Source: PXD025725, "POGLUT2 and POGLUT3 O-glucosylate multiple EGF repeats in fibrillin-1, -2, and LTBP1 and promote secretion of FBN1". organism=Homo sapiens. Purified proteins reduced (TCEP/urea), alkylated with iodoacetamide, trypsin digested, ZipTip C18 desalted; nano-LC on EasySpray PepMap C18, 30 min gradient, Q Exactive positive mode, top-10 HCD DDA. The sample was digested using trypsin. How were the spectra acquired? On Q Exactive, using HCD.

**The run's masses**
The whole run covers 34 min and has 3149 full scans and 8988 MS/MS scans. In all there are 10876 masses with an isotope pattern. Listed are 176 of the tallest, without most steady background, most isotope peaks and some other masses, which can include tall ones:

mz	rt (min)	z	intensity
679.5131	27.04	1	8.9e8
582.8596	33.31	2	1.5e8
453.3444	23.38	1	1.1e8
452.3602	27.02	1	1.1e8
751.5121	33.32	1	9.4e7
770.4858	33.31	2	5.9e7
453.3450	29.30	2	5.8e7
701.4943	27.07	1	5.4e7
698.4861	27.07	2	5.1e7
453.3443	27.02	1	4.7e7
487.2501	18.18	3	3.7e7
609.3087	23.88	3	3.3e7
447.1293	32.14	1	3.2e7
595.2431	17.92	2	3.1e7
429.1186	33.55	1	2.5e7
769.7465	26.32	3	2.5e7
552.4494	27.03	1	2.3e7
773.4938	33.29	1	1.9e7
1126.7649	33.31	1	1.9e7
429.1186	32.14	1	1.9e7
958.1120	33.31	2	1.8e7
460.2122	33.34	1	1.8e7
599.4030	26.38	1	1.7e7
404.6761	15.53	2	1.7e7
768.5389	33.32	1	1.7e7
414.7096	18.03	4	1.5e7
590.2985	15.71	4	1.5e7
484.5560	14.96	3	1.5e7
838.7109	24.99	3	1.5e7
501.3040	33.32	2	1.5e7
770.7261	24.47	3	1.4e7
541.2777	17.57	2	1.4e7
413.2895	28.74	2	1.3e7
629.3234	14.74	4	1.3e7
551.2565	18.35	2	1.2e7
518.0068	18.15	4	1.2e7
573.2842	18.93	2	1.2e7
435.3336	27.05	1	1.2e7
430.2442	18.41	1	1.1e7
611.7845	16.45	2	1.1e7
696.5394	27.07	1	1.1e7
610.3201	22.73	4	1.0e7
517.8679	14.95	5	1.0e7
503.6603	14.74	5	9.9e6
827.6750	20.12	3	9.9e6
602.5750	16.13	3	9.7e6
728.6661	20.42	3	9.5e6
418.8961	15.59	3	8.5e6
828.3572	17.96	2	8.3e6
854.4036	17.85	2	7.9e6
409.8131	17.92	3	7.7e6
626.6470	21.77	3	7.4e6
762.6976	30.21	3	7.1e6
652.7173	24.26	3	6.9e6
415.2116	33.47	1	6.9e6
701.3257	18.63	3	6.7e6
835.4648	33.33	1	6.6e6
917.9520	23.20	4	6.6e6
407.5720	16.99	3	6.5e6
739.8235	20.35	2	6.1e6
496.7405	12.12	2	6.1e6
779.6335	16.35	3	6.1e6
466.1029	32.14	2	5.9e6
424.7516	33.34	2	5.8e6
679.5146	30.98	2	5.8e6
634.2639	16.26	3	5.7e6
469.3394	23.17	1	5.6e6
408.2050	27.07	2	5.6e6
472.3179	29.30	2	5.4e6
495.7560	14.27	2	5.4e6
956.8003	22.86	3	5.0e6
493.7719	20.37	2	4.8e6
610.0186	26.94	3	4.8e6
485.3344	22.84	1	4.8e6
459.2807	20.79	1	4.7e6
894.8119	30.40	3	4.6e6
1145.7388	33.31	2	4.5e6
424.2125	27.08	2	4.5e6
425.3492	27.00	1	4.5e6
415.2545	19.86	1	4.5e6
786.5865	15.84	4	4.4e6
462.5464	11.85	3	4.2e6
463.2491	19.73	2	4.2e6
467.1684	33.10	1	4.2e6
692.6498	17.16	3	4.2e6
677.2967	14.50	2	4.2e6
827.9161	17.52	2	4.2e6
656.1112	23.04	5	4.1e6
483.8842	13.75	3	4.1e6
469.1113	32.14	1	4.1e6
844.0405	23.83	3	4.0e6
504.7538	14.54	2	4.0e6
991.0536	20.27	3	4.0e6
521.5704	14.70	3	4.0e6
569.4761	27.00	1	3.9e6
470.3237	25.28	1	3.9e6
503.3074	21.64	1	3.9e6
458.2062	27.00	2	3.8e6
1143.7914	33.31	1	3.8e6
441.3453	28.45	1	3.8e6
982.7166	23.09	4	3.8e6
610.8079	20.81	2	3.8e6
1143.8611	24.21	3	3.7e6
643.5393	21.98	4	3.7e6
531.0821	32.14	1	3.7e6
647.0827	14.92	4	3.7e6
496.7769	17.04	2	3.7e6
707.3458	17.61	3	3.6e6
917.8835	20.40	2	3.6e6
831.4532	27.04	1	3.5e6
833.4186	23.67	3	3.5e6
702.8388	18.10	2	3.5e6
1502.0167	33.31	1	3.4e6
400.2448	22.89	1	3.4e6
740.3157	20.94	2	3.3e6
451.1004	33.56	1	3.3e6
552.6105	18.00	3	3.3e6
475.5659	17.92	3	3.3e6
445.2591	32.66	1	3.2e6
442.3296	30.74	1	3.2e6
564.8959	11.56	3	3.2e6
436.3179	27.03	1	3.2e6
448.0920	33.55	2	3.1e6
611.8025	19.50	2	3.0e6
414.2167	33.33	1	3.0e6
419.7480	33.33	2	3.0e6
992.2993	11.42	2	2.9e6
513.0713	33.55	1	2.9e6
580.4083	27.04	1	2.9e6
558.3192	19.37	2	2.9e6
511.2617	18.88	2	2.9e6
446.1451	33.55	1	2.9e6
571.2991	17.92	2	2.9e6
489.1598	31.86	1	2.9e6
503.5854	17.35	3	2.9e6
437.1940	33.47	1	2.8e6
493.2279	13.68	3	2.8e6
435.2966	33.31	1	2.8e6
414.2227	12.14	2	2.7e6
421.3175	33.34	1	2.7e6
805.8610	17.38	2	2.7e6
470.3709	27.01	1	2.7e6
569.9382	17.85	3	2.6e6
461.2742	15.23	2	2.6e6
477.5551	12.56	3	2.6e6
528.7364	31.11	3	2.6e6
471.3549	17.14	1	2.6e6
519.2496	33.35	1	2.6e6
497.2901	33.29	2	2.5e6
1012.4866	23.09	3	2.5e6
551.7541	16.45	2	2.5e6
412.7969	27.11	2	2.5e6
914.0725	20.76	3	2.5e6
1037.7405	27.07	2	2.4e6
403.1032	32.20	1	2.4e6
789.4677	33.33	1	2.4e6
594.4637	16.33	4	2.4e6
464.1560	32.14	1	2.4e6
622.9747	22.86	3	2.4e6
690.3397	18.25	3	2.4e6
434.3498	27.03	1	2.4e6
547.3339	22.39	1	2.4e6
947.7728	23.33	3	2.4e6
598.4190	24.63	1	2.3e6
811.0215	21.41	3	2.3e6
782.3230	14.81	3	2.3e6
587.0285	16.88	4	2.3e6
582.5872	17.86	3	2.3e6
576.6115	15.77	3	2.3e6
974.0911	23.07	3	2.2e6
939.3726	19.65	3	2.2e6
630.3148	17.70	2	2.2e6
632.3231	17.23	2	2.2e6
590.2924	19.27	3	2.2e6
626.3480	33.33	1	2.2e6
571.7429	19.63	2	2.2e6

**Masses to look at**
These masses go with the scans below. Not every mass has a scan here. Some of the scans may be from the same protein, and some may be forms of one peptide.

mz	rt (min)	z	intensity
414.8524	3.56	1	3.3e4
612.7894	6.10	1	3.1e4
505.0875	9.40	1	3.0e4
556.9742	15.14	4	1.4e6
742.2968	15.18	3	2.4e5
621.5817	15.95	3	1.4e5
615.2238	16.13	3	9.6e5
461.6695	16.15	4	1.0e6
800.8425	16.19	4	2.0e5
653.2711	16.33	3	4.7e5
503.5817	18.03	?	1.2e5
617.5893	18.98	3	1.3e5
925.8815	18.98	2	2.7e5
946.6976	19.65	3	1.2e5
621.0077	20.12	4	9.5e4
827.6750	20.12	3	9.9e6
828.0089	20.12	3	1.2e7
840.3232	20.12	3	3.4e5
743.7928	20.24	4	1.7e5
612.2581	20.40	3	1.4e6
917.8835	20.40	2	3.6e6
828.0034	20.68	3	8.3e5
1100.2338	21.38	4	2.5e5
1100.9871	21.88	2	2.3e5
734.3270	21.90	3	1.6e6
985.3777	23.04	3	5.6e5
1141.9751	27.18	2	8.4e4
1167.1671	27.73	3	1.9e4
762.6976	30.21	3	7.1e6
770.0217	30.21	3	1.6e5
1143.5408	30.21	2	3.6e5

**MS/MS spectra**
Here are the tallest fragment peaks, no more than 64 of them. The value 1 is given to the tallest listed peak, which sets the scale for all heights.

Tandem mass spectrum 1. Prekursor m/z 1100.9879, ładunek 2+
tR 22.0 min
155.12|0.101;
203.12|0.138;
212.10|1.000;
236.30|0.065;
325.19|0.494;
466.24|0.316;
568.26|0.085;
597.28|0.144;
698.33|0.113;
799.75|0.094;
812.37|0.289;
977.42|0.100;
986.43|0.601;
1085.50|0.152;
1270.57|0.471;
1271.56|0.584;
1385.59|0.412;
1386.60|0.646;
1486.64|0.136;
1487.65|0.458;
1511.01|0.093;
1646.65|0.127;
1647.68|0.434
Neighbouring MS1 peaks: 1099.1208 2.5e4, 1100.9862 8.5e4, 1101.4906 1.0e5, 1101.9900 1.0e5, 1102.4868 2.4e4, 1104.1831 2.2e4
Sequence: VMPNLC(+57.02)TN(+0.98)GQC(+57.02)INTMGSFR (prob. 98%)
Ions assigned:
- 203.12: a2
- 325.19: PNL internal
- 466.24: y4
- 597.28: y5
- 698.33: y6
- 812.37: y7
- 977.42: y17-NH3++
- 1085.50: y9
- 1270.57: y11
- 1385.59: y12
- 1386.60: y12 isotope
- 1486.64: y13
- 1646.65: y14

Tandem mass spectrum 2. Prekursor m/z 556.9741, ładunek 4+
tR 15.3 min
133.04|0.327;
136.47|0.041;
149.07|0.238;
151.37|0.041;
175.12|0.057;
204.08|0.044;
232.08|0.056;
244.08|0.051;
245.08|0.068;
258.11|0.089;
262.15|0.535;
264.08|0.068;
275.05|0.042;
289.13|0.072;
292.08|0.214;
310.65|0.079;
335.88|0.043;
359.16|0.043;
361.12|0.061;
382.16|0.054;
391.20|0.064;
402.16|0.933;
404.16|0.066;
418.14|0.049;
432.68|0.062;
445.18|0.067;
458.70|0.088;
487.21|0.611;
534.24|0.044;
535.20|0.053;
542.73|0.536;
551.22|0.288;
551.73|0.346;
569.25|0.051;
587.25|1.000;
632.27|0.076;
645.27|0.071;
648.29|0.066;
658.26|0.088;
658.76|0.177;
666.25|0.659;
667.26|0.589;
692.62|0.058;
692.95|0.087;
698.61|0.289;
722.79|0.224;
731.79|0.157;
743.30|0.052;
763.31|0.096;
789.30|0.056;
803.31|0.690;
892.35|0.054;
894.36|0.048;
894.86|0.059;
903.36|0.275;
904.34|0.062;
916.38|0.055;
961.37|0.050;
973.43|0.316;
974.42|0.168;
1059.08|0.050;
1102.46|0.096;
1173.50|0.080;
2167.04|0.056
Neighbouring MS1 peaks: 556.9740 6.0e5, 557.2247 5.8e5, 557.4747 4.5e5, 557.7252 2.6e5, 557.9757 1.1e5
Sequence: MC(+57.02)KDLDEC(+57.02)AEGLHDC(+57.02)ESR (prob. 99%)
Ions assigned:
- 133.04: immonium C(cam)
- 175.12: y1
- 204.08: C(+57.02)A-CO internal
- 232.08: C(+57.02)A internal
- 245.08: DE internal
- 258.11: AEG internal
- 262.15: y2
- 264.08: a2
- 289.13: C(+57.02)K internal
- 292.08: b2
- 361.12: EC(+57.02)A internal
- 382.16: b6++
- 391.20: y3
- 402.16: y6++
- 404.16: C(+57.02)KD internal
- 418.14: C(+57.02)AEG internal
- 445.18: y11+++
- 458.70: y7++
- 487.21: y8++
- 535.20: b4
- 542.73: y9-H2O++
- 551.22: y4
- 551.73: y9++
- 587.25: y10++
- 645.27: y16+++
- 648.29: b5
- 658.26: y11-H2O++
- 658.76: y11-NH3++
- 666.25: y5
- 667.26: y11++
- 698.61: y17+++
- 722.79: y12-H2O++
- 731.79: y12++
- 763.31: b6
- 789.30: y13++
- 803.31: y6
- 892.35: b7
- 894.36: y15-H2O++
- 894.86: y15-NH3++
- 903.36: y15++
- 916.38: y7
- 973.43: y8
- 1102.46: y9
- 1173.50: y10

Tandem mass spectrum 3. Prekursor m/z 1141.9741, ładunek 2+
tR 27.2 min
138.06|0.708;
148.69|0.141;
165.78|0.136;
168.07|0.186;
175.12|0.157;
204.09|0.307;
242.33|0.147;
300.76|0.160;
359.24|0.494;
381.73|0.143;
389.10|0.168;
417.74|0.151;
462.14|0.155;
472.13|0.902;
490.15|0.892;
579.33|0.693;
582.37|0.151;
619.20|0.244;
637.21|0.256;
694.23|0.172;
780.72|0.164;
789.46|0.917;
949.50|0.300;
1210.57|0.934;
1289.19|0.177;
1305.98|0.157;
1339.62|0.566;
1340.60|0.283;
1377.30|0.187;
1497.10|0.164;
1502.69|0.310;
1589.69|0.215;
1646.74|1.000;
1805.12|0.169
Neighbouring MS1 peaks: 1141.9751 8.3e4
Sequence: C(+57.02)MN(-17.03)TFGSYEC(+57.02)TC(+57.02)PIGYALR (prob. 75%)
Ions assigned:
- 175.12: y1
- 359.24: y3
- 389.10: b3
- 472.13: b4-H2O
- 490.15: b4
- 579.33: y5
- 619.20: b5-H2O
- 637.21: b5
- 694.23: b6
- 789.46: y7
- 949.50: y8
- 1210.57: y10
- 1339.62: y11
- 1502.69: y12
- 1589.69: y13
- 1646.74: y14

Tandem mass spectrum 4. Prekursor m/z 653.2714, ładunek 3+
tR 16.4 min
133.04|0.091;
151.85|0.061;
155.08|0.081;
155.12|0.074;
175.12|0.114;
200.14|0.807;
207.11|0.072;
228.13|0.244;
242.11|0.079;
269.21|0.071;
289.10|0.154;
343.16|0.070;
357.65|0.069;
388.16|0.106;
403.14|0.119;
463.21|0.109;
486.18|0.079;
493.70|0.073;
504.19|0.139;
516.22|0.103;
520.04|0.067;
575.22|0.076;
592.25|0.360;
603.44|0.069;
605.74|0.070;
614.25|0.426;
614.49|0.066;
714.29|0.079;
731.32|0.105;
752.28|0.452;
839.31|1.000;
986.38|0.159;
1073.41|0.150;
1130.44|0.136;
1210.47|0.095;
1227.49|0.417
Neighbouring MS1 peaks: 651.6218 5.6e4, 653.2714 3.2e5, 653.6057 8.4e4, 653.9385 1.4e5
Sequence: (+57.02)-GIC(+57.02)QNTPGSFSC(+57.02)EC(+57.02)QR (prob. 65%)
Ions assigned:
- 133.04: immonium C(cam)
- 155.08: PG internal
- 175.12: y1
- 200.14: a2
- 228.13: b2
- 242.11: PGS internal
- 289.10: C(+57.02)Q internal
- 388.16: b3
- 403.14: C(+57.02)QN internal
- 463.21: y3
- 493.70: y7++
- 504.19: C(+57.02)QNT internal
- 516.22: b4
- 575.22: y4-NH3
- 592.25: y4
- 605.74: y10-NH3++
- 614.25: y10++
- 714.29: b6-NH3
- 731.32: b6
- 752.28: y5
- 839.31: y6
- 986.38: y7
- 1073.41: y8
- 1130.44: y9
- 1210.47: y10-NH3
- 1227.49: y10

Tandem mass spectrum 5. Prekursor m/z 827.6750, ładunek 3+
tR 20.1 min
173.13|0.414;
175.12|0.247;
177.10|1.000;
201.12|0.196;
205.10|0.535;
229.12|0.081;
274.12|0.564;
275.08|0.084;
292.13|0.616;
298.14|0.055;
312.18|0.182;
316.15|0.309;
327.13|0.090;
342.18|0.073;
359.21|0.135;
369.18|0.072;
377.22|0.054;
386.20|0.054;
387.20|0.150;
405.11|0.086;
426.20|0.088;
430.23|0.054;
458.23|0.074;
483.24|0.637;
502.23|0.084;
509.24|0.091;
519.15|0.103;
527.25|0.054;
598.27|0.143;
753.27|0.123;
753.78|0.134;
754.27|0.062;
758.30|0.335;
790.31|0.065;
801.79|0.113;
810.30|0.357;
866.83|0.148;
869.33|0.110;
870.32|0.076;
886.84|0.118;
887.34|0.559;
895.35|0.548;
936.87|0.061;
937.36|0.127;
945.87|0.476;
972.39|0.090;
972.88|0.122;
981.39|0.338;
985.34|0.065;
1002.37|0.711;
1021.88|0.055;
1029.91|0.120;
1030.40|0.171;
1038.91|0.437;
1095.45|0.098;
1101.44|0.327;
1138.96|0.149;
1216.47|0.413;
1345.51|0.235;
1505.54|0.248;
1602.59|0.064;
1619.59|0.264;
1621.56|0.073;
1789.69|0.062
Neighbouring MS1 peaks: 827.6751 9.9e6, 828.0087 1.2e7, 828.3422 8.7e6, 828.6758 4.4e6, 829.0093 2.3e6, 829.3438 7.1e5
Sequence: GFSLDATGLNC(+57.02)EDVDEC(+57.02)DGNHR (prob. 99%)
Ions assigned:
- 173.13: SL-CO internal
- 175.12: y1
- 177.10: a2
- 201.12: SL internal
- 205.10: b2
- 229.12: LD internal
- 274.12: b3-H2O
- 275.08: NC(+57.02) internal
- 292.13: b3
- 298.14: SLD-H2O internal
- 312.18: y2
- 316.15: SLD internal
- 386.20: TGLN internal
- 387.20: b4-H2O
- 405.11: C(+57.02)ED internal
- 483.24: y4
- 502.23: b5-H2O
- 519.15: NC(+57.02)ED internal
- 598.27: y5
- 753.27: y12++
- 753.78: y12++ isotope
- 758.30: y6
- 801.79: y13-NH3++
- 810.30: y13++
- 866.83: y14++
- 869.33: y7-H2O
- 870.32: y7-NH3
- 886.84: y15-NH3++
- 887.34: y7
- 895.35: y15++
- 936.87: y16-H2O++
- 937.36: y16-NH3++
- 945.87: y16++
- 972.39: y17-H2O++
- 972.88: y17-NH3++
- 981.39: y17++
- 985.34: y8-NH3
- 1002.37: y8
- 1029.91: y18-H2O++
- 1030.40: y18-NH3++
- 1038.91: y18++
- 1095.45: y19++
- 1101.44: y9
- 1138.96: y20++
- 1216.47: y10
- 1345.51: y11
- 1505.54: y12
- 1619.59: y13
- 1789.69: y15

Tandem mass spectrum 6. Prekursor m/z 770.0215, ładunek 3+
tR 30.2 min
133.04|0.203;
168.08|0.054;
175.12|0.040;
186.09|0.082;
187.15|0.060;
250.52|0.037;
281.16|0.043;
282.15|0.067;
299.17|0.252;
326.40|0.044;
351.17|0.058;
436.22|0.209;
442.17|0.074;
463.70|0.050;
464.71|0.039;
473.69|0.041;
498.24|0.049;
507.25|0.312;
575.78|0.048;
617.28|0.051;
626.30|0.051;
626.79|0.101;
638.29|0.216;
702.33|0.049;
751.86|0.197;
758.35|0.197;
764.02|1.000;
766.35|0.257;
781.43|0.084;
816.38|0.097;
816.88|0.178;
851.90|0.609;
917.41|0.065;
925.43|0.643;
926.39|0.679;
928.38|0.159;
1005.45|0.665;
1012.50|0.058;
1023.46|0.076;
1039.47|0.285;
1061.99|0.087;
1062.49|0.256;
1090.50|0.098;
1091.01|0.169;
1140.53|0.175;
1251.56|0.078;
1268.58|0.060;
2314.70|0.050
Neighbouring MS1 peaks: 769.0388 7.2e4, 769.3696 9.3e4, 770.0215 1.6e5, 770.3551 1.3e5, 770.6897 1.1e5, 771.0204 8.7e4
Sequence: no confident match

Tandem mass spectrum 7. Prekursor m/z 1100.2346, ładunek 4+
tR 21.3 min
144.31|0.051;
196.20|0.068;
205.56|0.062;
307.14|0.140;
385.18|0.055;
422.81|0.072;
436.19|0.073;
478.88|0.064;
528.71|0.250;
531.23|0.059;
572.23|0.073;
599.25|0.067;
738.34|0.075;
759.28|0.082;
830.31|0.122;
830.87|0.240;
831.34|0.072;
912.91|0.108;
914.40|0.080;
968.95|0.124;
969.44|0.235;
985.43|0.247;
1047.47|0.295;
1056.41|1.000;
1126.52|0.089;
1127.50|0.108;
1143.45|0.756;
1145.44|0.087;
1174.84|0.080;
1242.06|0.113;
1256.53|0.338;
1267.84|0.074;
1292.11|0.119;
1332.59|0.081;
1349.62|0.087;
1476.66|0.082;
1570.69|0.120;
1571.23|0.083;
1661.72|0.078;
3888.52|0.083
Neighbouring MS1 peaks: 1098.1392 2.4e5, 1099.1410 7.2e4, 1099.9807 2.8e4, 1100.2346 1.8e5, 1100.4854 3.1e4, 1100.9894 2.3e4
Sequence: VGQGHC(+57.02)VSGM(+15.99)GFNKGQYLSLDTEVDEENALSPEAC(+57.02)YEC(+57.02)K as its M+3 isotope (prob. 80%) or VGQGHC(+57.02)VSGM(+15.99)GFNKGQYLSLDTEVDEEN(+0.98)ALSPEAC(+57.02)YEC(+57.02)K as its M+2 isotope (prob. 5%)
Deamidation and a 13C precursor both add about 1 Da.
Ions assigned (best match):
- 307.14: y2
- 436.19: y3
- 528.71: y8++
- 572.23: y9++
- 599.25: y4
- 738.34: b7
- 759.28: y5
- 830.31: y6
- 830.87: b16++
- 968.95: b18++
- 969.44: b18++ isotope
- 985.43: b27+++
- 1056.41: y8
- 1126.52: b21++
- 1143.45: y9
- 1256.53: y10
- 1661.72: b31-NH3++

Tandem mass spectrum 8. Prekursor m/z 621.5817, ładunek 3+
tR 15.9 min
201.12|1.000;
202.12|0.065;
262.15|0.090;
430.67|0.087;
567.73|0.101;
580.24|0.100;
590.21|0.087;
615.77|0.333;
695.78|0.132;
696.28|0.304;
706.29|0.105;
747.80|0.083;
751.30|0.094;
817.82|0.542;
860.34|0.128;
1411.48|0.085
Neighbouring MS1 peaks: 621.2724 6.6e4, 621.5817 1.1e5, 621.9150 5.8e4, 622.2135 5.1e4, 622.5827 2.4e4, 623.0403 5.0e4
Sequence: DLDEC(+57.02)AEGLH(+57.02)DC(+57.02)ESR (prob. 30%) or DLDEC(+57.02)AEGLHDC(+57.02)E(+57.02)SR (prob. 5%)
The site of the modification is ambiguous.
Ions assigned (best match):
- 201.12: a2
- 202.12: a2 isotope
- 262.15: y2
- 430.67: y6++
- 580.24: y9++
- 615.77: y10++
- 695.78: y11++
- 751.30: y12-H2O++
- 817.82: y13++
- 860.34: y6

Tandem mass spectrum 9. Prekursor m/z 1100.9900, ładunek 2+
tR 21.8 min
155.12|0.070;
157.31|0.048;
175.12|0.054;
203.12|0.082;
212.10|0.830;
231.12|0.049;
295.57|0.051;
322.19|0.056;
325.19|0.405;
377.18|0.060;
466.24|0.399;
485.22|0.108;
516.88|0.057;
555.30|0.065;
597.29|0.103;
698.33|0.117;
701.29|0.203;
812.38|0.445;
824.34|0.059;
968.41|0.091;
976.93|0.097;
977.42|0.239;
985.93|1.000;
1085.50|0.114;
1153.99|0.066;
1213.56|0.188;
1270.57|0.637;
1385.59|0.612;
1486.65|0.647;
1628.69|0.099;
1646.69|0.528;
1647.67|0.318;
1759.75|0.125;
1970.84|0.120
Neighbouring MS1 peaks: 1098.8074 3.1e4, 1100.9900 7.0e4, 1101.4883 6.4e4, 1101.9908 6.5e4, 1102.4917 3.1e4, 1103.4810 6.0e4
The same precursor as scan 1 and at about the same time. The peaks in common include scan 1's y5, y6, y7, y9, y11, y12, y13 and y14.
Sequence: VMPNLC(+57.02)TN(+0.98)GQC(+57.02)INTMGSFR (prob. 99%)
Ions assigned:
- 175.12: y1
- 203.12: a2
- 212.10: PN internal
- 231.12: b2
- 322.19: y2
- 325.19: PNL internal
- 466.24: y4
- 485.22: PNLC(+57.02) internal
- 555.30: b5
- 597.29: y5
- 698.33: y6
- 701.29: PNLC(+57.02)TN(+0.98) internal
- 812.38: y7
- 976.93: y17-H2O++
- 977.42: y17-NH3++
- 985.93: y17++
- 1085.50: y9
- 1213.56: y10
- 1270.57: y11
- 1385.59: y12
- 1486.65: y13
- 1628.69: y14-H2O
- 1646.69: y14
- 1759.75: y15
- 1970.84: y17

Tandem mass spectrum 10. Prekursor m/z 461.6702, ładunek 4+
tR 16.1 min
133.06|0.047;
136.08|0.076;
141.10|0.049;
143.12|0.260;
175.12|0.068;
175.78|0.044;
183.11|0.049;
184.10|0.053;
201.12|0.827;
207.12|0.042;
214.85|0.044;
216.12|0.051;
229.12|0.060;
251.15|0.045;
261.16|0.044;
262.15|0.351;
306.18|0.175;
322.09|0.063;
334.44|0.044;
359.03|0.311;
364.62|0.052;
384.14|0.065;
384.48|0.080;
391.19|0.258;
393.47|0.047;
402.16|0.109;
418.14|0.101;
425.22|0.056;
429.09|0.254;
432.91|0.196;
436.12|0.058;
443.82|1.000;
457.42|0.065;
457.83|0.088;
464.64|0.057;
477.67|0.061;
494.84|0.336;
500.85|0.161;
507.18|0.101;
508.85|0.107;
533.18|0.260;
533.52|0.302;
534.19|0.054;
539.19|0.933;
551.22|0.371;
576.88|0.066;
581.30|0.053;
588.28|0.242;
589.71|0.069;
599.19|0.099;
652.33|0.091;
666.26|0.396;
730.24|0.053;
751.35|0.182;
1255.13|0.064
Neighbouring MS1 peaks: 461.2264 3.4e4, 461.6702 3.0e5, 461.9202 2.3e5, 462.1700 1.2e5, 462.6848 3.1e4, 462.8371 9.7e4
Sequence: not identified

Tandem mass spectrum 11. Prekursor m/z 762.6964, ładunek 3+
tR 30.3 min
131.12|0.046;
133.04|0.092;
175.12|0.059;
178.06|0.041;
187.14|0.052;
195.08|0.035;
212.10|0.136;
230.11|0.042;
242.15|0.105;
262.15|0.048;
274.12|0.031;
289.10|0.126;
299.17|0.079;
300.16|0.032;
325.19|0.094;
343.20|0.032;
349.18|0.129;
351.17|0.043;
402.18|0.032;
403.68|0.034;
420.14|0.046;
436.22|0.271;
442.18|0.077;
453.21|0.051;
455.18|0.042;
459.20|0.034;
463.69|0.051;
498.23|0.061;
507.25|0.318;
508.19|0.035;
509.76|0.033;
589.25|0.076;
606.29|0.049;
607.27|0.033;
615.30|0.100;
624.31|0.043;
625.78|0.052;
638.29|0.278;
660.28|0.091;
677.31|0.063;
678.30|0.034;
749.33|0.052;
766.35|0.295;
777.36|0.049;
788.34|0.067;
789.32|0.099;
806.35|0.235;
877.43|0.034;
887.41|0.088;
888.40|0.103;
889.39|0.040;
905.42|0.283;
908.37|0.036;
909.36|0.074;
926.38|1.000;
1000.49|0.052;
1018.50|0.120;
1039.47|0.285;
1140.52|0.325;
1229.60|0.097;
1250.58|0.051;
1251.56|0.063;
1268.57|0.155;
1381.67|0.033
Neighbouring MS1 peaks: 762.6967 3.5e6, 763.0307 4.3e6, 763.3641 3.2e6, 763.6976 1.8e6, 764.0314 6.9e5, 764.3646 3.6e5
Sequence: QGLC(+57.02)FAEVLQTIC(+57.02)QMASSSR (prob. 99%)
Ions assigned:
- 133.04: immonium C(cam)
- 175.12: y1
- 212.10: QT-H2O internal
- 230.11: QT internal
- 242.15: LQ internal
- 262.15: y2
- 274.12: LC(+57.02) internal
- 289.10: C(+57.02)Q internal
- 299.17: b3
- 300.16: AEV internal
- 325.19: LQT-H2O internal
- 343.20: LQT internal
- 349.18: y3
- 402.18: IC(+57.02)Q internal
- 420.14: C(+57.02)QM internal
- 436.22: y4
- 442.18: b4-NH3
- 455.18: y8-NH3++
- 459.20: b4
- 463.69: y8++
- 507.25: y5
- 508.19: C(+57.02)FAE internal
- 589.25: b5-NH3
- 625.78: y11-H2O++
- 638.29: y6
- 660.28: b6-NH3
- 677.31: b6
- 749.33: y7-NH3
- 766.35: y7
- 788.34: b7-H2O
- 789.32: b7-NH3
- 806.35: b7
- 877.43: a8
- 887.41: b8-H2O
- 905.42: b8
- 908.37: y8-H2O
- 909.36: y8-NH3
- 926.38: y8
- 1000.49: b9-H2O
- 1018.50: b9
- 1039.47: y9
- 1140.52: y10
- 1229.60: b11-H2O
- 1251.56: y11-NH3
- 1268.57: y11
- 1381.67: y12

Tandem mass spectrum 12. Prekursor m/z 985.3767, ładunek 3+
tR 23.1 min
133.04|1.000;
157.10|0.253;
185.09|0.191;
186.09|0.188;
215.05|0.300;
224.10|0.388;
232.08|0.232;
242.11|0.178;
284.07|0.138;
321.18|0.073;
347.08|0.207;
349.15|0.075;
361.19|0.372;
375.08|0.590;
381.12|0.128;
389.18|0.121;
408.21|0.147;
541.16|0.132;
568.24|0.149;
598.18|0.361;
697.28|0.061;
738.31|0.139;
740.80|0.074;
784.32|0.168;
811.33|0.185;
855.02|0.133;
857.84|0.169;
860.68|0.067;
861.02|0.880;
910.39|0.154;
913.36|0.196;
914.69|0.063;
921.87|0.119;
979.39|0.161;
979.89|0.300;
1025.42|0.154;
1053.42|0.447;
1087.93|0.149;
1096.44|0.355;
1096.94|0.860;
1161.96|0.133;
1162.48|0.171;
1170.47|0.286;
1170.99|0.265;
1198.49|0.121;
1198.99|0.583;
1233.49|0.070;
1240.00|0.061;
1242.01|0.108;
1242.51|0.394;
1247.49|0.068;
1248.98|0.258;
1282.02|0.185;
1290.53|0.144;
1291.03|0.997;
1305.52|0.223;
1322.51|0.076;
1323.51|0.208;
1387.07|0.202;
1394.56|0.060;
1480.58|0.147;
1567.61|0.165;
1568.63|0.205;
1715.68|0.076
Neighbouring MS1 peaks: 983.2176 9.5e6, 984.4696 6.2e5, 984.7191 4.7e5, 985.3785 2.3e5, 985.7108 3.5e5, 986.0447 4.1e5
Sequence: C(+39.99)AC(+57.02)PSGFSFDQFSSAC(+57.02)HDVNEC(+57.02)SSSK (prob. 75%)
Ions assigned:
- 133.04: immonium C(cam)
- 215.05: b2
- 224.10: PSG-H2O internal
- 242.11: PSG internal
- 321.18: y3
- 347.08: a3
- 349.15: y6++
- 375.08: b3
- 389.18: PSGF internal
- 408.21: y4
- 541.16: b5-H2O
- 568.24: y5
- 598.18: b6-H2O
- 697.28: y6
- 740.80: y13++
- 784.32: y14++
- 811.33: y7
- 857.84: y15++
- 860.68: y23+++
- 910.39: y8
- 913.36: y16-NH3++
- 921.87: y16++
- 979.39: y17++
- 979.89: y17++ isotope
- 1025.42: y9
- 1087.93: y19-NH3++
- 1096.44: y19++
- 1096.94: y19++ isotope
- 1162.48: y10
- 1198.49: y21++
- 1233.49: y22-NH3++
- 1242.01: y22++
- 1282.02: y23-NH3++
- 1290.53: y23++
- 1322.51: y11
- 1480.58: y13
- 1567.61: y14
- 1568.63: y14 isotope

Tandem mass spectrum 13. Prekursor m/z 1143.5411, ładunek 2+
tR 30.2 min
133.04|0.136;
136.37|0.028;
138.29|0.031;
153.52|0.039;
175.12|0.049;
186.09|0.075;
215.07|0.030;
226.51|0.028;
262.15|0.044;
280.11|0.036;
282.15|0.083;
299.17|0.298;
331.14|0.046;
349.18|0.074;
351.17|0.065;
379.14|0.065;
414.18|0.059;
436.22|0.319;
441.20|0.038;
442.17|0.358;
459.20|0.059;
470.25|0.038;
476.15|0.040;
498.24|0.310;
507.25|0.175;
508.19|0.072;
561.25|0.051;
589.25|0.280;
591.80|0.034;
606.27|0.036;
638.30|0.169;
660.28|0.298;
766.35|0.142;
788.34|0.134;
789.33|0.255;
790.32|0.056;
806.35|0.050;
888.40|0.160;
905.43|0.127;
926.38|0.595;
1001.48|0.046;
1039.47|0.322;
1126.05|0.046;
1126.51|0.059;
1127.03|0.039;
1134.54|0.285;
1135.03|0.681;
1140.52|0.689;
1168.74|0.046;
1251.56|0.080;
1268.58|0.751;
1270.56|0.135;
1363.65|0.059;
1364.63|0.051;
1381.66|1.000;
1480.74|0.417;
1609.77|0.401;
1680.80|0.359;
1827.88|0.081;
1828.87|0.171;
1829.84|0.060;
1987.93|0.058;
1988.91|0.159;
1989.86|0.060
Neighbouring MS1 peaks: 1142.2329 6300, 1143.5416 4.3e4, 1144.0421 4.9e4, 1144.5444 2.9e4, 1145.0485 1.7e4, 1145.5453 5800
The same neutral mass as scan 11, at another charge and at about the same time. Shared peaks include scan 11's y5, y6, y7, y8, y9, y10, y11 and y12.
Sequence: QGLC(+57.02)FAEVLQTIC(+57.02)QMASSSR (prob. 99%)
Ions assigned:
- 133.04: immonium C(cam)
- 175.12: y1
- 186.09: b2
- 262.15: y2
- 282.15: b3-NH3
- 299.17: b3
- 349.18: y3
- 379.14: C(+57.02)FA internal
- 436.22: y4
- 441.20: b4-H2O
- 442.17: b4-NH3
- 459.20: b4
- 507.25: y5
- 508.19: C(+57.02)FAE internal
- 589.25: b5-NH3
- 606.27: b5
- 638.30: y6
- 660.28: b6-NH3
- 766.35: y7
- 788.34: b7-H2O
- 789.33: b7-NH3
- 806.35: b7
- 888.40: b8-NH3
- 905.43: b8
- 926.38: y8
- 1001.48: b9-NH3
- 1039.47: y9
- 1134.54: p-H2O++
- 1135.03: p-NH3++
- 1140.52: y10
- 1251.56: y11-NH3
- 1268.58: y11
- 1363.65: y12-H2O
- 1364.63: y12-NH3
- 1381.66: y12
- 1480.74: y13
- 1609.77: y14
- 1680.80: y15
- 1827.88: y16
- 1828.87: y16 isotope
- 1987.93: y17

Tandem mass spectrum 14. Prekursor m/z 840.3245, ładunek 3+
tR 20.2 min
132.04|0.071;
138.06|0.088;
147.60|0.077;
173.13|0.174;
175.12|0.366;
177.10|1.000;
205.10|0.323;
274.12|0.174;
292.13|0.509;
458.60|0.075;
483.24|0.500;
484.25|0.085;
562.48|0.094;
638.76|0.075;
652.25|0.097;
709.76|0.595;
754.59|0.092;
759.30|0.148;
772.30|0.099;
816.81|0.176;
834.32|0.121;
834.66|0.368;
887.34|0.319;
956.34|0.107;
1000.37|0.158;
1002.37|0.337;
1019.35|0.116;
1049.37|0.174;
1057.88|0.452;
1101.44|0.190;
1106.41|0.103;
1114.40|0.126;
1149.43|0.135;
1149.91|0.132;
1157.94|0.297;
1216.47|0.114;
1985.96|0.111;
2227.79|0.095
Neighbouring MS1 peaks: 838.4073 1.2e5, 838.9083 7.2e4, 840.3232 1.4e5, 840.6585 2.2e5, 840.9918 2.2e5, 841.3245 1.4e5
Sequence: GFSLDATGLNC(+57.02)EDVDEC(+57.02)DGNHR plus a calcium ion in place of two protons (+37.947 Da), site not determined (prob. 40%)
Ions assigned:
- 175.12: y1
- 177.10: a2
- 205.10: b2
- 274.12: b3-H2O
- 292.13: b3
- 483.24: y4
- 772.30: y20+++
- 834.32: p-H2O+++
- 887.34: y7
- 956.34: y16-NH3++
- 1000.37: y17++
- 1002.37: y8
- 1049.37: y18-NH3++
- 1057.88: y18++
- 1101.44: y9
- 1149.43: y20-NH3++
- 1157.94: y20++
- 1216.47: y10

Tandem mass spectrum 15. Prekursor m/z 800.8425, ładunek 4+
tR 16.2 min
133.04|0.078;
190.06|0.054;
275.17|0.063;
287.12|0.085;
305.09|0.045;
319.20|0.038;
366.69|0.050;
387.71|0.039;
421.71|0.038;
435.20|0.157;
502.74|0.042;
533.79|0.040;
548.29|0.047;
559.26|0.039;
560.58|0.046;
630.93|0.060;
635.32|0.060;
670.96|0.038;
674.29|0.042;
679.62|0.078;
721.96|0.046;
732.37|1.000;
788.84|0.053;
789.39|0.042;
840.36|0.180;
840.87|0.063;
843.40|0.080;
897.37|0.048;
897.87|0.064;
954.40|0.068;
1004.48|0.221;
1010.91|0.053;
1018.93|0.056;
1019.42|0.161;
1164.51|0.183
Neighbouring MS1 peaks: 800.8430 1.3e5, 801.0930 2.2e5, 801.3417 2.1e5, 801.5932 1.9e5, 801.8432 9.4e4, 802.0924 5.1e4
Sequence: (+57.02)-C(+57.02)PPGFTQHHTAC(+57.02)IDNNEC(+57.02)GSQPSLC(+57.02)GAK (prob. 25%) or C(+57.02)PPGFTQHH(+57.02)TAC(+57.02)IDNNEC(+57.02)GSQPSLC(+57.02)GAK (prob. 5%) or C(+57.02)PPGFTQH(+57.02)HTAC(+57.02)IDNNEC(+57.02)GSQPSLC(+57.02)GAK (prob. 5%)
The site of the modification is ambiguous.
Ions assigned (best match):
- 133.04: immonium C(cam)
- 190.06: a1
- 275.17: y3
- 287.12: a2
- 305.09: C(+57.02)GS internal
- 366.69: y7++
- 421.71: y8-H2O++
- 435.20: y4
- 502.74: y10++
- 548.29: y5
- 560.58: b14+++
- 635.32: y6
- 679.62: b17+++
- 732.37: y7
- 840.36: b14++
- 843.40: y8-NH3
- 897.37: b15++
- 897.87: b15++ isotope
- 954.40: b16++
- 1004.48: y10
- 1018.93: b17++
- 1164.51: y11

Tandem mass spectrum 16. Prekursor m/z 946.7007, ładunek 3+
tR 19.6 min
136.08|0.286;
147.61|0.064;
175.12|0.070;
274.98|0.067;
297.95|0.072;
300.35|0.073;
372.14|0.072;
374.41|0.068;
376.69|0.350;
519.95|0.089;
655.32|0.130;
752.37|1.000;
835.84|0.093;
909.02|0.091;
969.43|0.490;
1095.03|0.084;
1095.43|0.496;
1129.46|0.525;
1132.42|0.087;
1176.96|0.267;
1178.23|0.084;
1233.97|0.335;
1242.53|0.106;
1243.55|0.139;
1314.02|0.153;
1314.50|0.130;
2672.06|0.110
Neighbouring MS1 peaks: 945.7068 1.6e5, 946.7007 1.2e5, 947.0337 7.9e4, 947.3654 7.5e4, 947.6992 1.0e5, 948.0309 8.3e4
Sequence: NPC(+57.02)NYGC(+57.02)SNTEGGYLC(+57.02)GC(+57.02)PPGYYR, carrying a sodium ion in place of a proton (+21.982 Da) at an undetermined site (prob. 40%)
Ions assigned:
- 136.08: immonium Y
- 175.12: y1
- 372.14: b3
- 376.69: y6++
- 655.32: y5
- 752.37: y6
- 835.84: y14++
- 969.43: y8
- 1095.43: y19++
- 1129.46: y9
- 1176.96: y20++
- 1233.97: y21++
- 1242.53: y10
- 1314.02: y22++

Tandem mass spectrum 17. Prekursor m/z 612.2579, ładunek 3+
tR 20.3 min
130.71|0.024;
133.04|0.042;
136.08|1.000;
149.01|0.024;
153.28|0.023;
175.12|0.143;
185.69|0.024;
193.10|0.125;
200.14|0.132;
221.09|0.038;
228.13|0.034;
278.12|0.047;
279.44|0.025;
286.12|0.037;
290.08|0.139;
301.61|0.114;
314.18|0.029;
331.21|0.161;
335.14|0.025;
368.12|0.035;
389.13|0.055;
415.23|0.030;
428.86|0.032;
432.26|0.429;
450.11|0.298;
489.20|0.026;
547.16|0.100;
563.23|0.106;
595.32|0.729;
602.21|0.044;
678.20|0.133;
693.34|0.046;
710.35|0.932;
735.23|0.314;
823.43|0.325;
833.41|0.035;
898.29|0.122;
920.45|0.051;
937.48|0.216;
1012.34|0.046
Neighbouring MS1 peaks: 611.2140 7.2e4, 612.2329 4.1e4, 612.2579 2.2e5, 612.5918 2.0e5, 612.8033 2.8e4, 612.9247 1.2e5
Sequence: C(+57.02)EC(+57.02)PMGYNLDYTGVR (prob. 99%)
Ions assigned:
- 133.04: a1
- 136.08: immonium Y
- 175.12: y1
- 193.10: GY-CO internal
- 200.14: NL-CO internal
- 221.09: GY internal
- 228.13: NL internal
- 278.12: YN internal
- 286.12: PMG internal
- 290.08: b2
- 314.18: y3-NH3
- 331.21: y3
- 335.14: GYN internal
- 389.13: C(+57.02)PM internal
- 415.23: y4-NH3
- 432.26: y4
- 450.11: b3
- 547.16: b4
- 563.23: PMGYN internal
- 595.32: y5
- 678.20: b5
- 693.34: y12++
- 710.35: y6
- 735.23: b6
- 823.43: y7
- 898.29: b7
- 920.45: y8-NH3
- 937.48: y8
- 1012.34: b8

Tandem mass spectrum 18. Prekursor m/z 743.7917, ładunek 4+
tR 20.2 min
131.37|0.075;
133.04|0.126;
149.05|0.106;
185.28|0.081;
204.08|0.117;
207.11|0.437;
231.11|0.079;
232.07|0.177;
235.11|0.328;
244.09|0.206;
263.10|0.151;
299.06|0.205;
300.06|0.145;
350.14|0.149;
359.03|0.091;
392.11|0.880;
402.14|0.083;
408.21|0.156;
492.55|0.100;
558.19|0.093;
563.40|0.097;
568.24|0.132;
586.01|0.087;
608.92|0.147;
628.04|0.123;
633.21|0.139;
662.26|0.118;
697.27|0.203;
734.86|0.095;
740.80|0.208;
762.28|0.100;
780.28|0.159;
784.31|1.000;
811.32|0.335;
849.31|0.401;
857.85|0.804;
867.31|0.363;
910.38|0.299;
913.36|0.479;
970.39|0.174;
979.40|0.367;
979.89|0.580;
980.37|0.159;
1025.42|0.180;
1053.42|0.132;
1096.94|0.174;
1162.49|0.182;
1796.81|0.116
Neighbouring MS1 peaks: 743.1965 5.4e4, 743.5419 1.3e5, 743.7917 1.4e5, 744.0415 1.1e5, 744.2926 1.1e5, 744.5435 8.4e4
Sequence: C(+57.02)AC(+57.02)PSGFSFDQFSSAC(+57.02)HDVNEC(+57.02)SSSK as its M+1 isotope (prob. 85%) or C(+57.02)AC(+57.02)PSGFSFDQ(+0.98)FSSAC(+57.02)HDVNEC(+57.02)SSSK (prob. 15%)
Deamidation and a 13C precursor both add about 1 Da.
Ions assigned (best match):
- 133.04: a1
- 204.08: a2
- 207.11: FS-CO internal
- 232.07: b2
- 235.11: FS internal
- 244.09: DQ internal
- 263.10: FD internal
- 350.14: SFD internal
- 392.11: b3
- 402.14: C(+57.02)PSG internal
- 408.21: y4
- 558.19: b5-H2O
- 568.24: y5
- 633.21: b6
- 697.27: y6
- 740.80: y13++
- 762.28: b7-H2O
- 780.28: b7
- 784.31: y14++
- 811.32: y7
- 849.31: b8-H2O
- 857.85: y15++
- 867.31: b8
- 910.38: y8
- 913.36: y16-NH3++
- 970.39: y17-H2O++
- 979.40: y17++
- 1025.42: y9
- 1162.49: y10

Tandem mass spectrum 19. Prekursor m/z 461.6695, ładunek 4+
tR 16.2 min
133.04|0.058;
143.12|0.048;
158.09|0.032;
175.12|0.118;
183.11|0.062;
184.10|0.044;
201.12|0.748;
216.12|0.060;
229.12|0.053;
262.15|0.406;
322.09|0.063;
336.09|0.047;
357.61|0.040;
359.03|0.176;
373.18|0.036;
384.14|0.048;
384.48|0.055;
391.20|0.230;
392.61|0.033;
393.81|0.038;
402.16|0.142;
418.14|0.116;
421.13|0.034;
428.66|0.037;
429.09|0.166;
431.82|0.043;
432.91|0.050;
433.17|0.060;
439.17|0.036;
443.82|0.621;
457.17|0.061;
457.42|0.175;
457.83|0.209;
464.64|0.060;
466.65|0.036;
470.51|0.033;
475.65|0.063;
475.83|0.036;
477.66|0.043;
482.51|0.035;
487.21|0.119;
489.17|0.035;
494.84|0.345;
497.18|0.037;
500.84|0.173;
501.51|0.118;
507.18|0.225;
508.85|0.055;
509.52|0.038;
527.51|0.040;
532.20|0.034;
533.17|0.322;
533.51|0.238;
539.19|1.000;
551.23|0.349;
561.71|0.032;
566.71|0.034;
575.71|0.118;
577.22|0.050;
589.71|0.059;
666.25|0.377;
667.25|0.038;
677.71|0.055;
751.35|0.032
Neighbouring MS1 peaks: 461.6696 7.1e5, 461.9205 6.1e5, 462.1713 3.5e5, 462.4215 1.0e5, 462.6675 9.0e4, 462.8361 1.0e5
Against scan 2, this peptide measures about 381.22 Da lighter. Shared peaks include that scan's y1, y2, y3, y4, y5, y6++ and y8++.
Sequence: DLDEC(+57.02)AEGLHDC(+57.02)ESR, carrying a calcium ion in place of two protons (+37.947 Da) at an undetermined site (prob. 90%)
Ions assigned:
- 133.04: immonium C(cam)
- 158.09: y1-NH3
- 175.12: y1
- 201.12: a2
- 229.12: b2
- 262.15: y2
- 373.18: y3-H2O
- 391.20: y3
- 402.16: y6++
- 432.91: y14++++
- 433.17: y14++++ isotope
- 457.17: p-H2O++++
- 457.42: p-NH3++++
- 457.83: y11+++
- 487.21: y8++
- 500.84: y12+++
- 539.19: y13+++
- 551.23: y4
- 561.71: y9-H2O++
- 589.71: b10++
- 666.25: y5

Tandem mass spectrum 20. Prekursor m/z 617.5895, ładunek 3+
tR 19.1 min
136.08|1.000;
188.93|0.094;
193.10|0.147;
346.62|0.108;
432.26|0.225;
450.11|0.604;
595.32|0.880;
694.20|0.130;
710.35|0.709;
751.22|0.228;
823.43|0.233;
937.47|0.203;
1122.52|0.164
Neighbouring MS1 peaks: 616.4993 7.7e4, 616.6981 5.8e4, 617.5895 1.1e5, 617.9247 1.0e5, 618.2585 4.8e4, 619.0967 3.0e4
Compared with scan 17, the neutral mass is about 15.99 Da heavier. The peaks in common include scan 17's b3, y4, y5, y6, y7 and y8. Shifted by that mass: that scan's b5 to 694.20, b6 to 751.22.
Sequence: C(+57.02)EC(+57.02)PM(+15.99)GYNLDYTGVR (prob. 99%)
Ions assigned:
- 136.08: immonium Y
- 432.26: y4
- 450.11: b3
- 595.32: y5
- 694.20: b5
- 710.35: y6
- 751.22: b6
- 823.43: y7
- 937.47: y8

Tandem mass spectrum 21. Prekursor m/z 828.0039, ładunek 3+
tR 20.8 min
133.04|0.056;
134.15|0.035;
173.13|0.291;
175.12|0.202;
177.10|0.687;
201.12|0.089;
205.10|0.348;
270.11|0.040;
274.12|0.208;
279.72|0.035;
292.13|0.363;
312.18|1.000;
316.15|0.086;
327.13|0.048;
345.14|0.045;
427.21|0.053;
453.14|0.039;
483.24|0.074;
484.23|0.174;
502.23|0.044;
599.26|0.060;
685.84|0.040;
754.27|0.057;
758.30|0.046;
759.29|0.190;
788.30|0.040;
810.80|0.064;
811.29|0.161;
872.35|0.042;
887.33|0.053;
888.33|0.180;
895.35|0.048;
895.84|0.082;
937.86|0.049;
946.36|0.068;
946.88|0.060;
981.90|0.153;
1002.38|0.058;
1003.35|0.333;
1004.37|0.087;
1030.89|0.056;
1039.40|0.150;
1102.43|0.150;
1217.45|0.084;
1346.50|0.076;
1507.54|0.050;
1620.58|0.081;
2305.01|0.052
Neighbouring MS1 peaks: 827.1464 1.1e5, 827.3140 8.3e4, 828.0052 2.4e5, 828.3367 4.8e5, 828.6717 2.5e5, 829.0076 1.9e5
Relative to scan 5, this peptide measures about 0.99 Da heavier. Recurring here: that scan's b2, b3, y1 and y2. Moved by the same mass: scan 5's y4 to 484.23, y5 to 599.26, y6 to 759.29, y7 to 888.33, y8 to 1003.35.
Sequence: GFSLDATGLNC(+57.02)EDVDEC(+57.02)DGN(+0.98)HR (prob. 99%)
Ions assigned:
- 133.04: immonium C(cam)
- 173.13: SL-CO internal
- 175.12: y1
- 177.10: a2
- 201.12: SL internal
- 205.10: b2
- 274.12: b3-H2O
- 292.13: b3
- 312.18: y2
- 316.15: SLD internal
- 345.14: DATG internal
- 427.21: y3
- 484.23: y4
- 502.23: b5-H2O
- 599.26: y5
- 759.29: y6
- 810.80: y13++
- 887.33: y15-NH3++
- 888.33: y7
- 895.84: y15++
- 937.86: y16-NH3++
- 946.36: y16++
- 981.90: y17++
- 1003.35: y8
- 1030.89: y18-NH3++
- 1039.40: y18++
- 1102.43: y9
- 1217.45: y10
- 1346.50: y11
- 1620.58: y13

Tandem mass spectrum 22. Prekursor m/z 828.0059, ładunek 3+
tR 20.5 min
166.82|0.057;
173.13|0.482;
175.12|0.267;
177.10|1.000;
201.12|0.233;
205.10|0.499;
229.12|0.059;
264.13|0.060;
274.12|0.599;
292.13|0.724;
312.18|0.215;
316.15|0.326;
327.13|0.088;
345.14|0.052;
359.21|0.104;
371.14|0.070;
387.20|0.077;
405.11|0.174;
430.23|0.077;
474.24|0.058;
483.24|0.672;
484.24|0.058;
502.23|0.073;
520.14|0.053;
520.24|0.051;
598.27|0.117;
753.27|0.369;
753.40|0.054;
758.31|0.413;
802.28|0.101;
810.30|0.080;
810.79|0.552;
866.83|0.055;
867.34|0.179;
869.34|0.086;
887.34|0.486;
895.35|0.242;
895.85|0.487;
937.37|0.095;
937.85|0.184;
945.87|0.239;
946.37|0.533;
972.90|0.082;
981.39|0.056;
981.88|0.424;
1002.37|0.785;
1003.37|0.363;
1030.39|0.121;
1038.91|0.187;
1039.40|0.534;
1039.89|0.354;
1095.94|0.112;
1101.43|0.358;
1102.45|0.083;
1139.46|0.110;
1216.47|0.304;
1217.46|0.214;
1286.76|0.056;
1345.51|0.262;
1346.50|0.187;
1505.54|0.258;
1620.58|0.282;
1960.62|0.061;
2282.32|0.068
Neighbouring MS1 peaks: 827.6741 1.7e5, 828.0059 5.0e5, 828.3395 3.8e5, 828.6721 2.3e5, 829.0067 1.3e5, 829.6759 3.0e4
The same precursor as scan 21 and at about the same time. A modification may sit on another residue here, which would move the fragments between the two sites. Recurring here: that scan's y1, y2, y13, y13++, y15++, y16++, y17++ and y18++.
Sequence: GFSLDATGLN(+0.98)C(+57.02)EDVDEC(+57.02)DGNHR (prob. 99%)
Ions assigned:
- 173.13: SL-CO internal
- 175.12: y1
- 177.10: a2
- 201.12: SL internal
- 205.10: b2
- 229.12: LD internal
- 264.13: a3
- 274.12: b3-H2O
- 292.13: b3
- 312.18: y2
- 316.15: SLD internal
- 345.14: DATG internal
- 371.14: y6-NH3++
- 387.20: b4-H2O
- 483.24: y4
- 502.23: b5-H2O
- 520.14: N(+0.98)C(+57.02)ED internal
- 520.24: b5
- 598.27: y5
- 753.27: y12++
- 758.31: y6
- 802.28: y13-NH3++
- 810.79: y13++
- 867.34: y14++
- 869.34: y7-H2O
- 887.34: y7
- 895.85: y15++
- 937.37: y16-H2O++
- 937.85: y16-NH3++
- 946.37: y16++
- 981.88: y17++
- 1002.37: y8
- 1030.39: y18-H2O++
- 1039.40: y18++
- 1095.94: y19++
- 1101.43: y9
- 1139.46: y20++
- 1216.47: y10
- 1345.51: y11
- 1505.54: y12
- 1620.58: y13

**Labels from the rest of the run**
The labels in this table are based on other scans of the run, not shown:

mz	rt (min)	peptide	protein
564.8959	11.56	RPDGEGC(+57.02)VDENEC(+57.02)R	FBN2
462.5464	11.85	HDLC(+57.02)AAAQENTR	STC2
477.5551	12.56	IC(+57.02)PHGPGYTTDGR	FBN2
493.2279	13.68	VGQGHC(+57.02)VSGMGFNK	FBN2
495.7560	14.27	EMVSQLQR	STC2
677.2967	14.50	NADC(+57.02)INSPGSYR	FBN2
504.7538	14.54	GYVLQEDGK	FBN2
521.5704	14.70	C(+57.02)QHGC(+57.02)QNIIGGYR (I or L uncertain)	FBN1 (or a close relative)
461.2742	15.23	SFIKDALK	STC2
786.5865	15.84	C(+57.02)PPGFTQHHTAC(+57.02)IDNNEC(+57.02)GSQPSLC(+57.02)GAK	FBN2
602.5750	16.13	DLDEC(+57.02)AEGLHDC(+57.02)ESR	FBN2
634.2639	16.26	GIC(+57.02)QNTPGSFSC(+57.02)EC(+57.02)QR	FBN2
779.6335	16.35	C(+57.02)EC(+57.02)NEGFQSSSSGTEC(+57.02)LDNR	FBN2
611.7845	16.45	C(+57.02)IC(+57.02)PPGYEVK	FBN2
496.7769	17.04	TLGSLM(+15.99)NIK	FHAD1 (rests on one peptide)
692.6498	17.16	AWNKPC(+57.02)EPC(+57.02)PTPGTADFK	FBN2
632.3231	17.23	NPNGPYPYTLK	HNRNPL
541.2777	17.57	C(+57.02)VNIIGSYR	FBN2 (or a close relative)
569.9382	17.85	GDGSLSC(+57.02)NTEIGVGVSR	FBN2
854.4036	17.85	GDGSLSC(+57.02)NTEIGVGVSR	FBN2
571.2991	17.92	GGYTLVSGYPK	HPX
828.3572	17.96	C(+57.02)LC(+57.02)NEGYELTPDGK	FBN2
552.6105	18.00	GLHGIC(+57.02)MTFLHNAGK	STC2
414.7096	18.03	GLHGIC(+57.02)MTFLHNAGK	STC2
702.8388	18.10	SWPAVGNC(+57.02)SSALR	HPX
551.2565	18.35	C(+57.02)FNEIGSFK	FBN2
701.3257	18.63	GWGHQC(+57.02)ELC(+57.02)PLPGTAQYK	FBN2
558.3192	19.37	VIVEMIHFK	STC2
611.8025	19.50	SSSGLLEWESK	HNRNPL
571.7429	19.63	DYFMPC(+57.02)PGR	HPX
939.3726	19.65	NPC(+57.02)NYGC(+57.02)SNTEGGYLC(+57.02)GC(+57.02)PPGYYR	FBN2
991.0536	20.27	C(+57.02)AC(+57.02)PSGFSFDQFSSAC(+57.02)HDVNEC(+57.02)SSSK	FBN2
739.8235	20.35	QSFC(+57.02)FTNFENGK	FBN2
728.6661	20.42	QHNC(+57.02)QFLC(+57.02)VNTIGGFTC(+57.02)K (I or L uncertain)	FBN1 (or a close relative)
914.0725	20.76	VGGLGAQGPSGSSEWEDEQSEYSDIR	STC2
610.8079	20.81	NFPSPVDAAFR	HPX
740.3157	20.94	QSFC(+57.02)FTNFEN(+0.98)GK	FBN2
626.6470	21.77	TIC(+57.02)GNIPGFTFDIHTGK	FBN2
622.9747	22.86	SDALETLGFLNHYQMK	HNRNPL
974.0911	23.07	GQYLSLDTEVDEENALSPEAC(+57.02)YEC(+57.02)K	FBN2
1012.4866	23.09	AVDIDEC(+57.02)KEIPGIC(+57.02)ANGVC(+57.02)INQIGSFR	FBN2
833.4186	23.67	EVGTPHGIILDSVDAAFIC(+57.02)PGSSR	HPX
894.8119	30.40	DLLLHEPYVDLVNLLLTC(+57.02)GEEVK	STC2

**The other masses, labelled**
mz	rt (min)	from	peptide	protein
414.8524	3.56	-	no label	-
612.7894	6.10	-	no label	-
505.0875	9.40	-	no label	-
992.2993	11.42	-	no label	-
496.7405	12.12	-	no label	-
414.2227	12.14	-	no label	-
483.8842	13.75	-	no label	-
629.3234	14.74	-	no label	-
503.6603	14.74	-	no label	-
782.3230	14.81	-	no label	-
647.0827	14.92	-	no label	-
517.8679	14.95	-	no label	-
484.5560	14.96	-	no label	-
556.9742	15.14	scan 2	MC(+57.02)KDLDEC(+57.02)AEGLHDC(+57.02)ESR	FBN2
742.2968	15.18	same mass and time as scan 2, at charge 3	MC(+57.02)KDLDEC(+57.02)AEGLHDC(+57.02)ESR	FBN2
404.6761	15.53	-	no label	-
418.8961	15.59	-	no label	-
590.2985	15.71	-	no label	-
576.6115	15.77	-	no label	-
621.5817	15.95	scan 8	DLDEC(+57.02)AEGLH(+57.02)DC(+57.02)ESR (only a guess)	FBN2, if the peptide is right
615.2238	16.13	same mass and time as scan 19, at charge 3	DLDEC(+57.02)AEGLHDC(+57.02)ESR + a calcium ion in place of two protons (+37.947 Da) (site open)	FBN2
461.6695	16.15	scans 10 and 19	DLDEC(+57.02)AEGLHDC(+57.02)ESR and a calcium ion in place of two protons (+37.947 Da), position not fixed by the fragments	FBN2
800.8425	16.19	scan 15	(+57.02)-C(+57.02)PPGFTQHHTAC(+57.02)IDNNEC(+57.02)GSQPSLC(+57.02)GAK (only a guess)	FBN2, if the peptide is right
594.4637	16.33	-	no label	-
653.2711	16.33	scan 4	(+57.02)-GIC(+57.02)QNTPGSFSC(+57.02)EC(+57.02)QR (uncertain)	FBN2, if the peptide is right
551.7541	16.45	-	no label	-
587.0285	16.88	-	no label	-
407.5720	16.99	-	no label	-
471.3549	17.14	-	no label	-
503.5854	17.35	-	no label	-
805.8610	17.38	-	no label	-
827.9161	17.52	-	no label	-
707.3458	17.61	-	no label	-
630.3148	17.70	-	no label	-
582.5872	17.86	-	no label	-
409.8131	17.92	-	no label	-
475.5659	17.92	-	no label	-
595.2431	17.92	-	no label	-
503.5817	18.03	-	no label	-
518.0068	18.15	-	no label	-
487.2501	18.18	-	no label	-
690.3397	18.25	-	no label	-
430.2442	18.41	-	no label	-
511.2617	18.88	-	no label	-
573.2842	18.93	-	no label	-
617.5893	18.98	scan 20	C(+57.02)EC(+57.02)PM(+15.99)GYNLDYTGVR	FBN2
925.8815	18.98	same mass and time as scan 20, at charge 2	C(+57.02)EC(+57.02)PM(+15.99)GYNLDYTGVR	FBN2
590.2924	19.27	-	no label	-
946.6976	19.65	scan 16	NPC(+57.02)NYGC(+57.02)SNTEGGYLC(+57.02)GC(+57.02)PPGYYR and a sodium ion in place of a proton (+21.982 Da), position not fixed by the fragments (only a guess)	FBN2, if the peptide is right
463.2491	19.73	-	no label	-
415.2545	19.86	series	likely a PEG-type polymer or detergent, in a series 44.026 Da apart in neutral mass	-
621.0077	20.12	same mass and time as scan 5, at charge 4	GFSLDATGLNC(+57.02)EDVDEC(+57.02)DGNHR	FBN2
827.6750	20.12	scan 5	GFSLDATGLNC(+57.02)EDVDEC(+57.02)DGNHR	FBN2
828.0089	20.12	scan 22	GFSLDATGLN(+0.98)C(+57.02)EDVDEC(+57.02)DGNHR	FBN2
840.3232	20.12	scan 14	GFSLDATGLNC(+57.02)EDVDEC(+57.02)DGNHR with a calcium ion in place of two protons (+37.947 Da); the site is not settled (only a guess)	FBN2, if the peptide is right
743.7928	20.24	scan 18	C(+57.02)AC(+57.02)PSGFSFDQFSSAC(+57.02)HDVNEC(+57.02)SSSK as its M+1 isotope	FBN2
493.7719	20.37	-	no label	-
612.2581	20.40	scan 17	C(+57.02)EC(+57.02)PMGYNLDYTGVR	FBN2
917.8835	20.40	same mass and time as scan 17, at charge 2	C(+57.02)EC(+57.02)PMGYNLDYTGVR	FBN2
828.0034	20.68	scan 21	GFSLDATGLNC(+57.02)EDVDEC(+57.02)DGN(+0.98)HR	FBN2
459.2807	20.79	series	likely a PEG-type polymer or detergent, in a series 44.026 Da apart in neutral mass	-
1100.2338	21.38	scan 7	VGQGHC(+57.02)VSGM(+15.99)GFNKGQYLSLDTEVDEENALSPEAC(+57.02)YEC(+57.02)K as its M+3 isotope (uncertain)	FBN2
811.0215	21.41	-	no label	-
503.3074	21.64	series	likely a PEG-type polymer or detergent, in a series 44.026 Da apart in neutral mass	-
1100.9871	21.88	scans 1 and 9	VMPNLC(+57.02)TN(+0.98)GQC(+57.02)INTMGSFR	FBN2
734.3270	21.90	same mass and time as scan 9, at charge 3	VMPNLC(+57.02)TN(+0.98)GQC(+57.02)INTMGSFR	FBN2
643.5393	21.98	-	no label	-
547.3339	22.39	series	likely a PEG-type polymer or detergent, in a series 44.026 Da apart in neutral mass	-
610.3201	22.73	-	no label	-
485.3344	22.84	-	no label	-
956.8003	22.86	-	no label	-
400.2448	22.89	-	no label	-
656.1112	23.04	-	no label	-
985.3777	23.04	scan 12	C(+39.99)AC(+57.02)PSGFSFDQFSSAC(+57.02)HDVNEC(+57.02)SSSK (uncertain)	FBN2, if the peptide is right
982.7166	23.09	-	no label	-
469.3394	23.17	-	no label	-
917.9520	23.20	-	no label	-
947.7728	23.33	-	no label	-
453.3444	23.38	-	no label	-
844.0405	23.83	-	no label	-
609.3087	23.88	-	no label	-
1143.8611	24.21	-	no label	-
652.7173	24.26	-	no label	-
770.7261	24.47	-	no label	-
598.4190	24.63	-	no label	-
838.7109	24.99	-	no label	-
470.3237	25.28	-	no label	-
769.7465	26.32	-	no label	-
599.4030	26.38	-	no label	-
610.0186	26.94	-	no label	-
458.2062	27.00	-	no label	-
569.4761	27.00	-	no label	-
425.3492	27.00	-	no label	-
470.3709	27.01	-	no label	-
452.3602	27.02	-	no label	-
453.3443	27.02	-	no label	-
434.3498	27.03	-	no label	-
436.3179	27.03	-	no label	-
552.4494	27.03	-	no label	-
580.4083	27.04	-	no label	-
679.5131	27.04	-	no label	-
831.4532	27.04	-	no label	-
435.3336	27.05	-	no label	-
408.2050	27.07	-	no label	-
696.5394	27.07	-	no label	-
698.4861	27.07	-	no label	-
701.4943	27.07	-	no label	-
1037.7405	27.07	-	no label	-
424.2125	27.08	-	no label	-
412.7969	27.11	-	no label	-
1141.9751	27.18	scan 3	C(+57.02)MN(-17.03)TFGSYEC(+57.02)TC(+57.02)PIGYALR (uncertain)	FBN2, if the peptide is right
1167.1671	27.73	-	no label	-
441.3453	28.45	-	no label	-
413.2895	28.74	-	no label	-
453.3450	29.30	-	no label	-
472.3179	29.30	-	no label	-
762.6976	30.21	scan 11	QGLC(+57.02)FAEVLQTIC(+57.02)QMASSSR	FBN2
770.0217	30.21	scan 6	no label	-
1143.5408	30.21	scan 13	QGLC(+57.02)FAEVLQTIC(+57.02)QMASSSR	FBN2
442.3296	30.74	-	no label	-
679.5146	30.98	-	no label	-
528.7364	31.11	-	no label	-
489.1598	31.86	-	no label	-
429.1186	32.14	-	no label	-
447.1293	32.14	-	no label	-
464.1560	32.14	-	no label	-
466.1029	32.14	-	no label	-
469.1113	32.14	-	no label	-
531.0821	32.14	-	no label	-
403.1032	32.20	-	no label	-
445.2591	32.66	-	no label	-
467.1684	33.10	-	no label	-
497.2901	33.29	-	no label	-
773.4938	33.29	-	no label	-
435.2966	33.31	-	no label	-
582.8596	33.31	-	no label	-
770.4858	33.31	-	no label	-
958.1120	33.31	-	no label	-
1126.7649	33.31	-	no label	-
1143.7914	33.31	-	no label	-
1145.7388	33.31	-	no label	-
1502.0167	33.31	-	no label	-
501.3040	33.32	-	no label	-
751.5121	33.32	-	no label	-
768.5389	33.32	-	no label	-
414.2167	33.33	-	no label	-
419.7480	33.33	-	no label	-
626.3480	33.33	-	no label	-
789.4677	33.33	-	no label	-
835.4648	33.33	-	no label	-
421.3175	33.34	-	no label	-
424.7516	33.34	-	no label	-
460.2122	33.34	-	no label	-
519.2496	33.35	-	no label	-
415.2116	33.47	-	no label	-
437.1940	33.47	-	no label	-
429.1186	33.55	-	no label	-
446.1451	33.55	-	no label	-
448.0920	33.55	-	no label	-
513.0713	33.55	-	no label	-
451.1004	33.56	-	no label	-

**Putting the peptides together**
- Scans 1, 2, 5, 7, 9, 11, 13, 17, 18, 19, 20, 21 and 22: 8 peptides of Fibrillin-2 (FBN2, P35556). These scans cover residues 2196-2210, 2291-2308, 2383-2402, 2455-2473, 2602-2623, 2678-2703 and 2728-2766 of its 2912 residues. Scans 3, 4, 8, 12, 14, 15 and 16 may belong here too.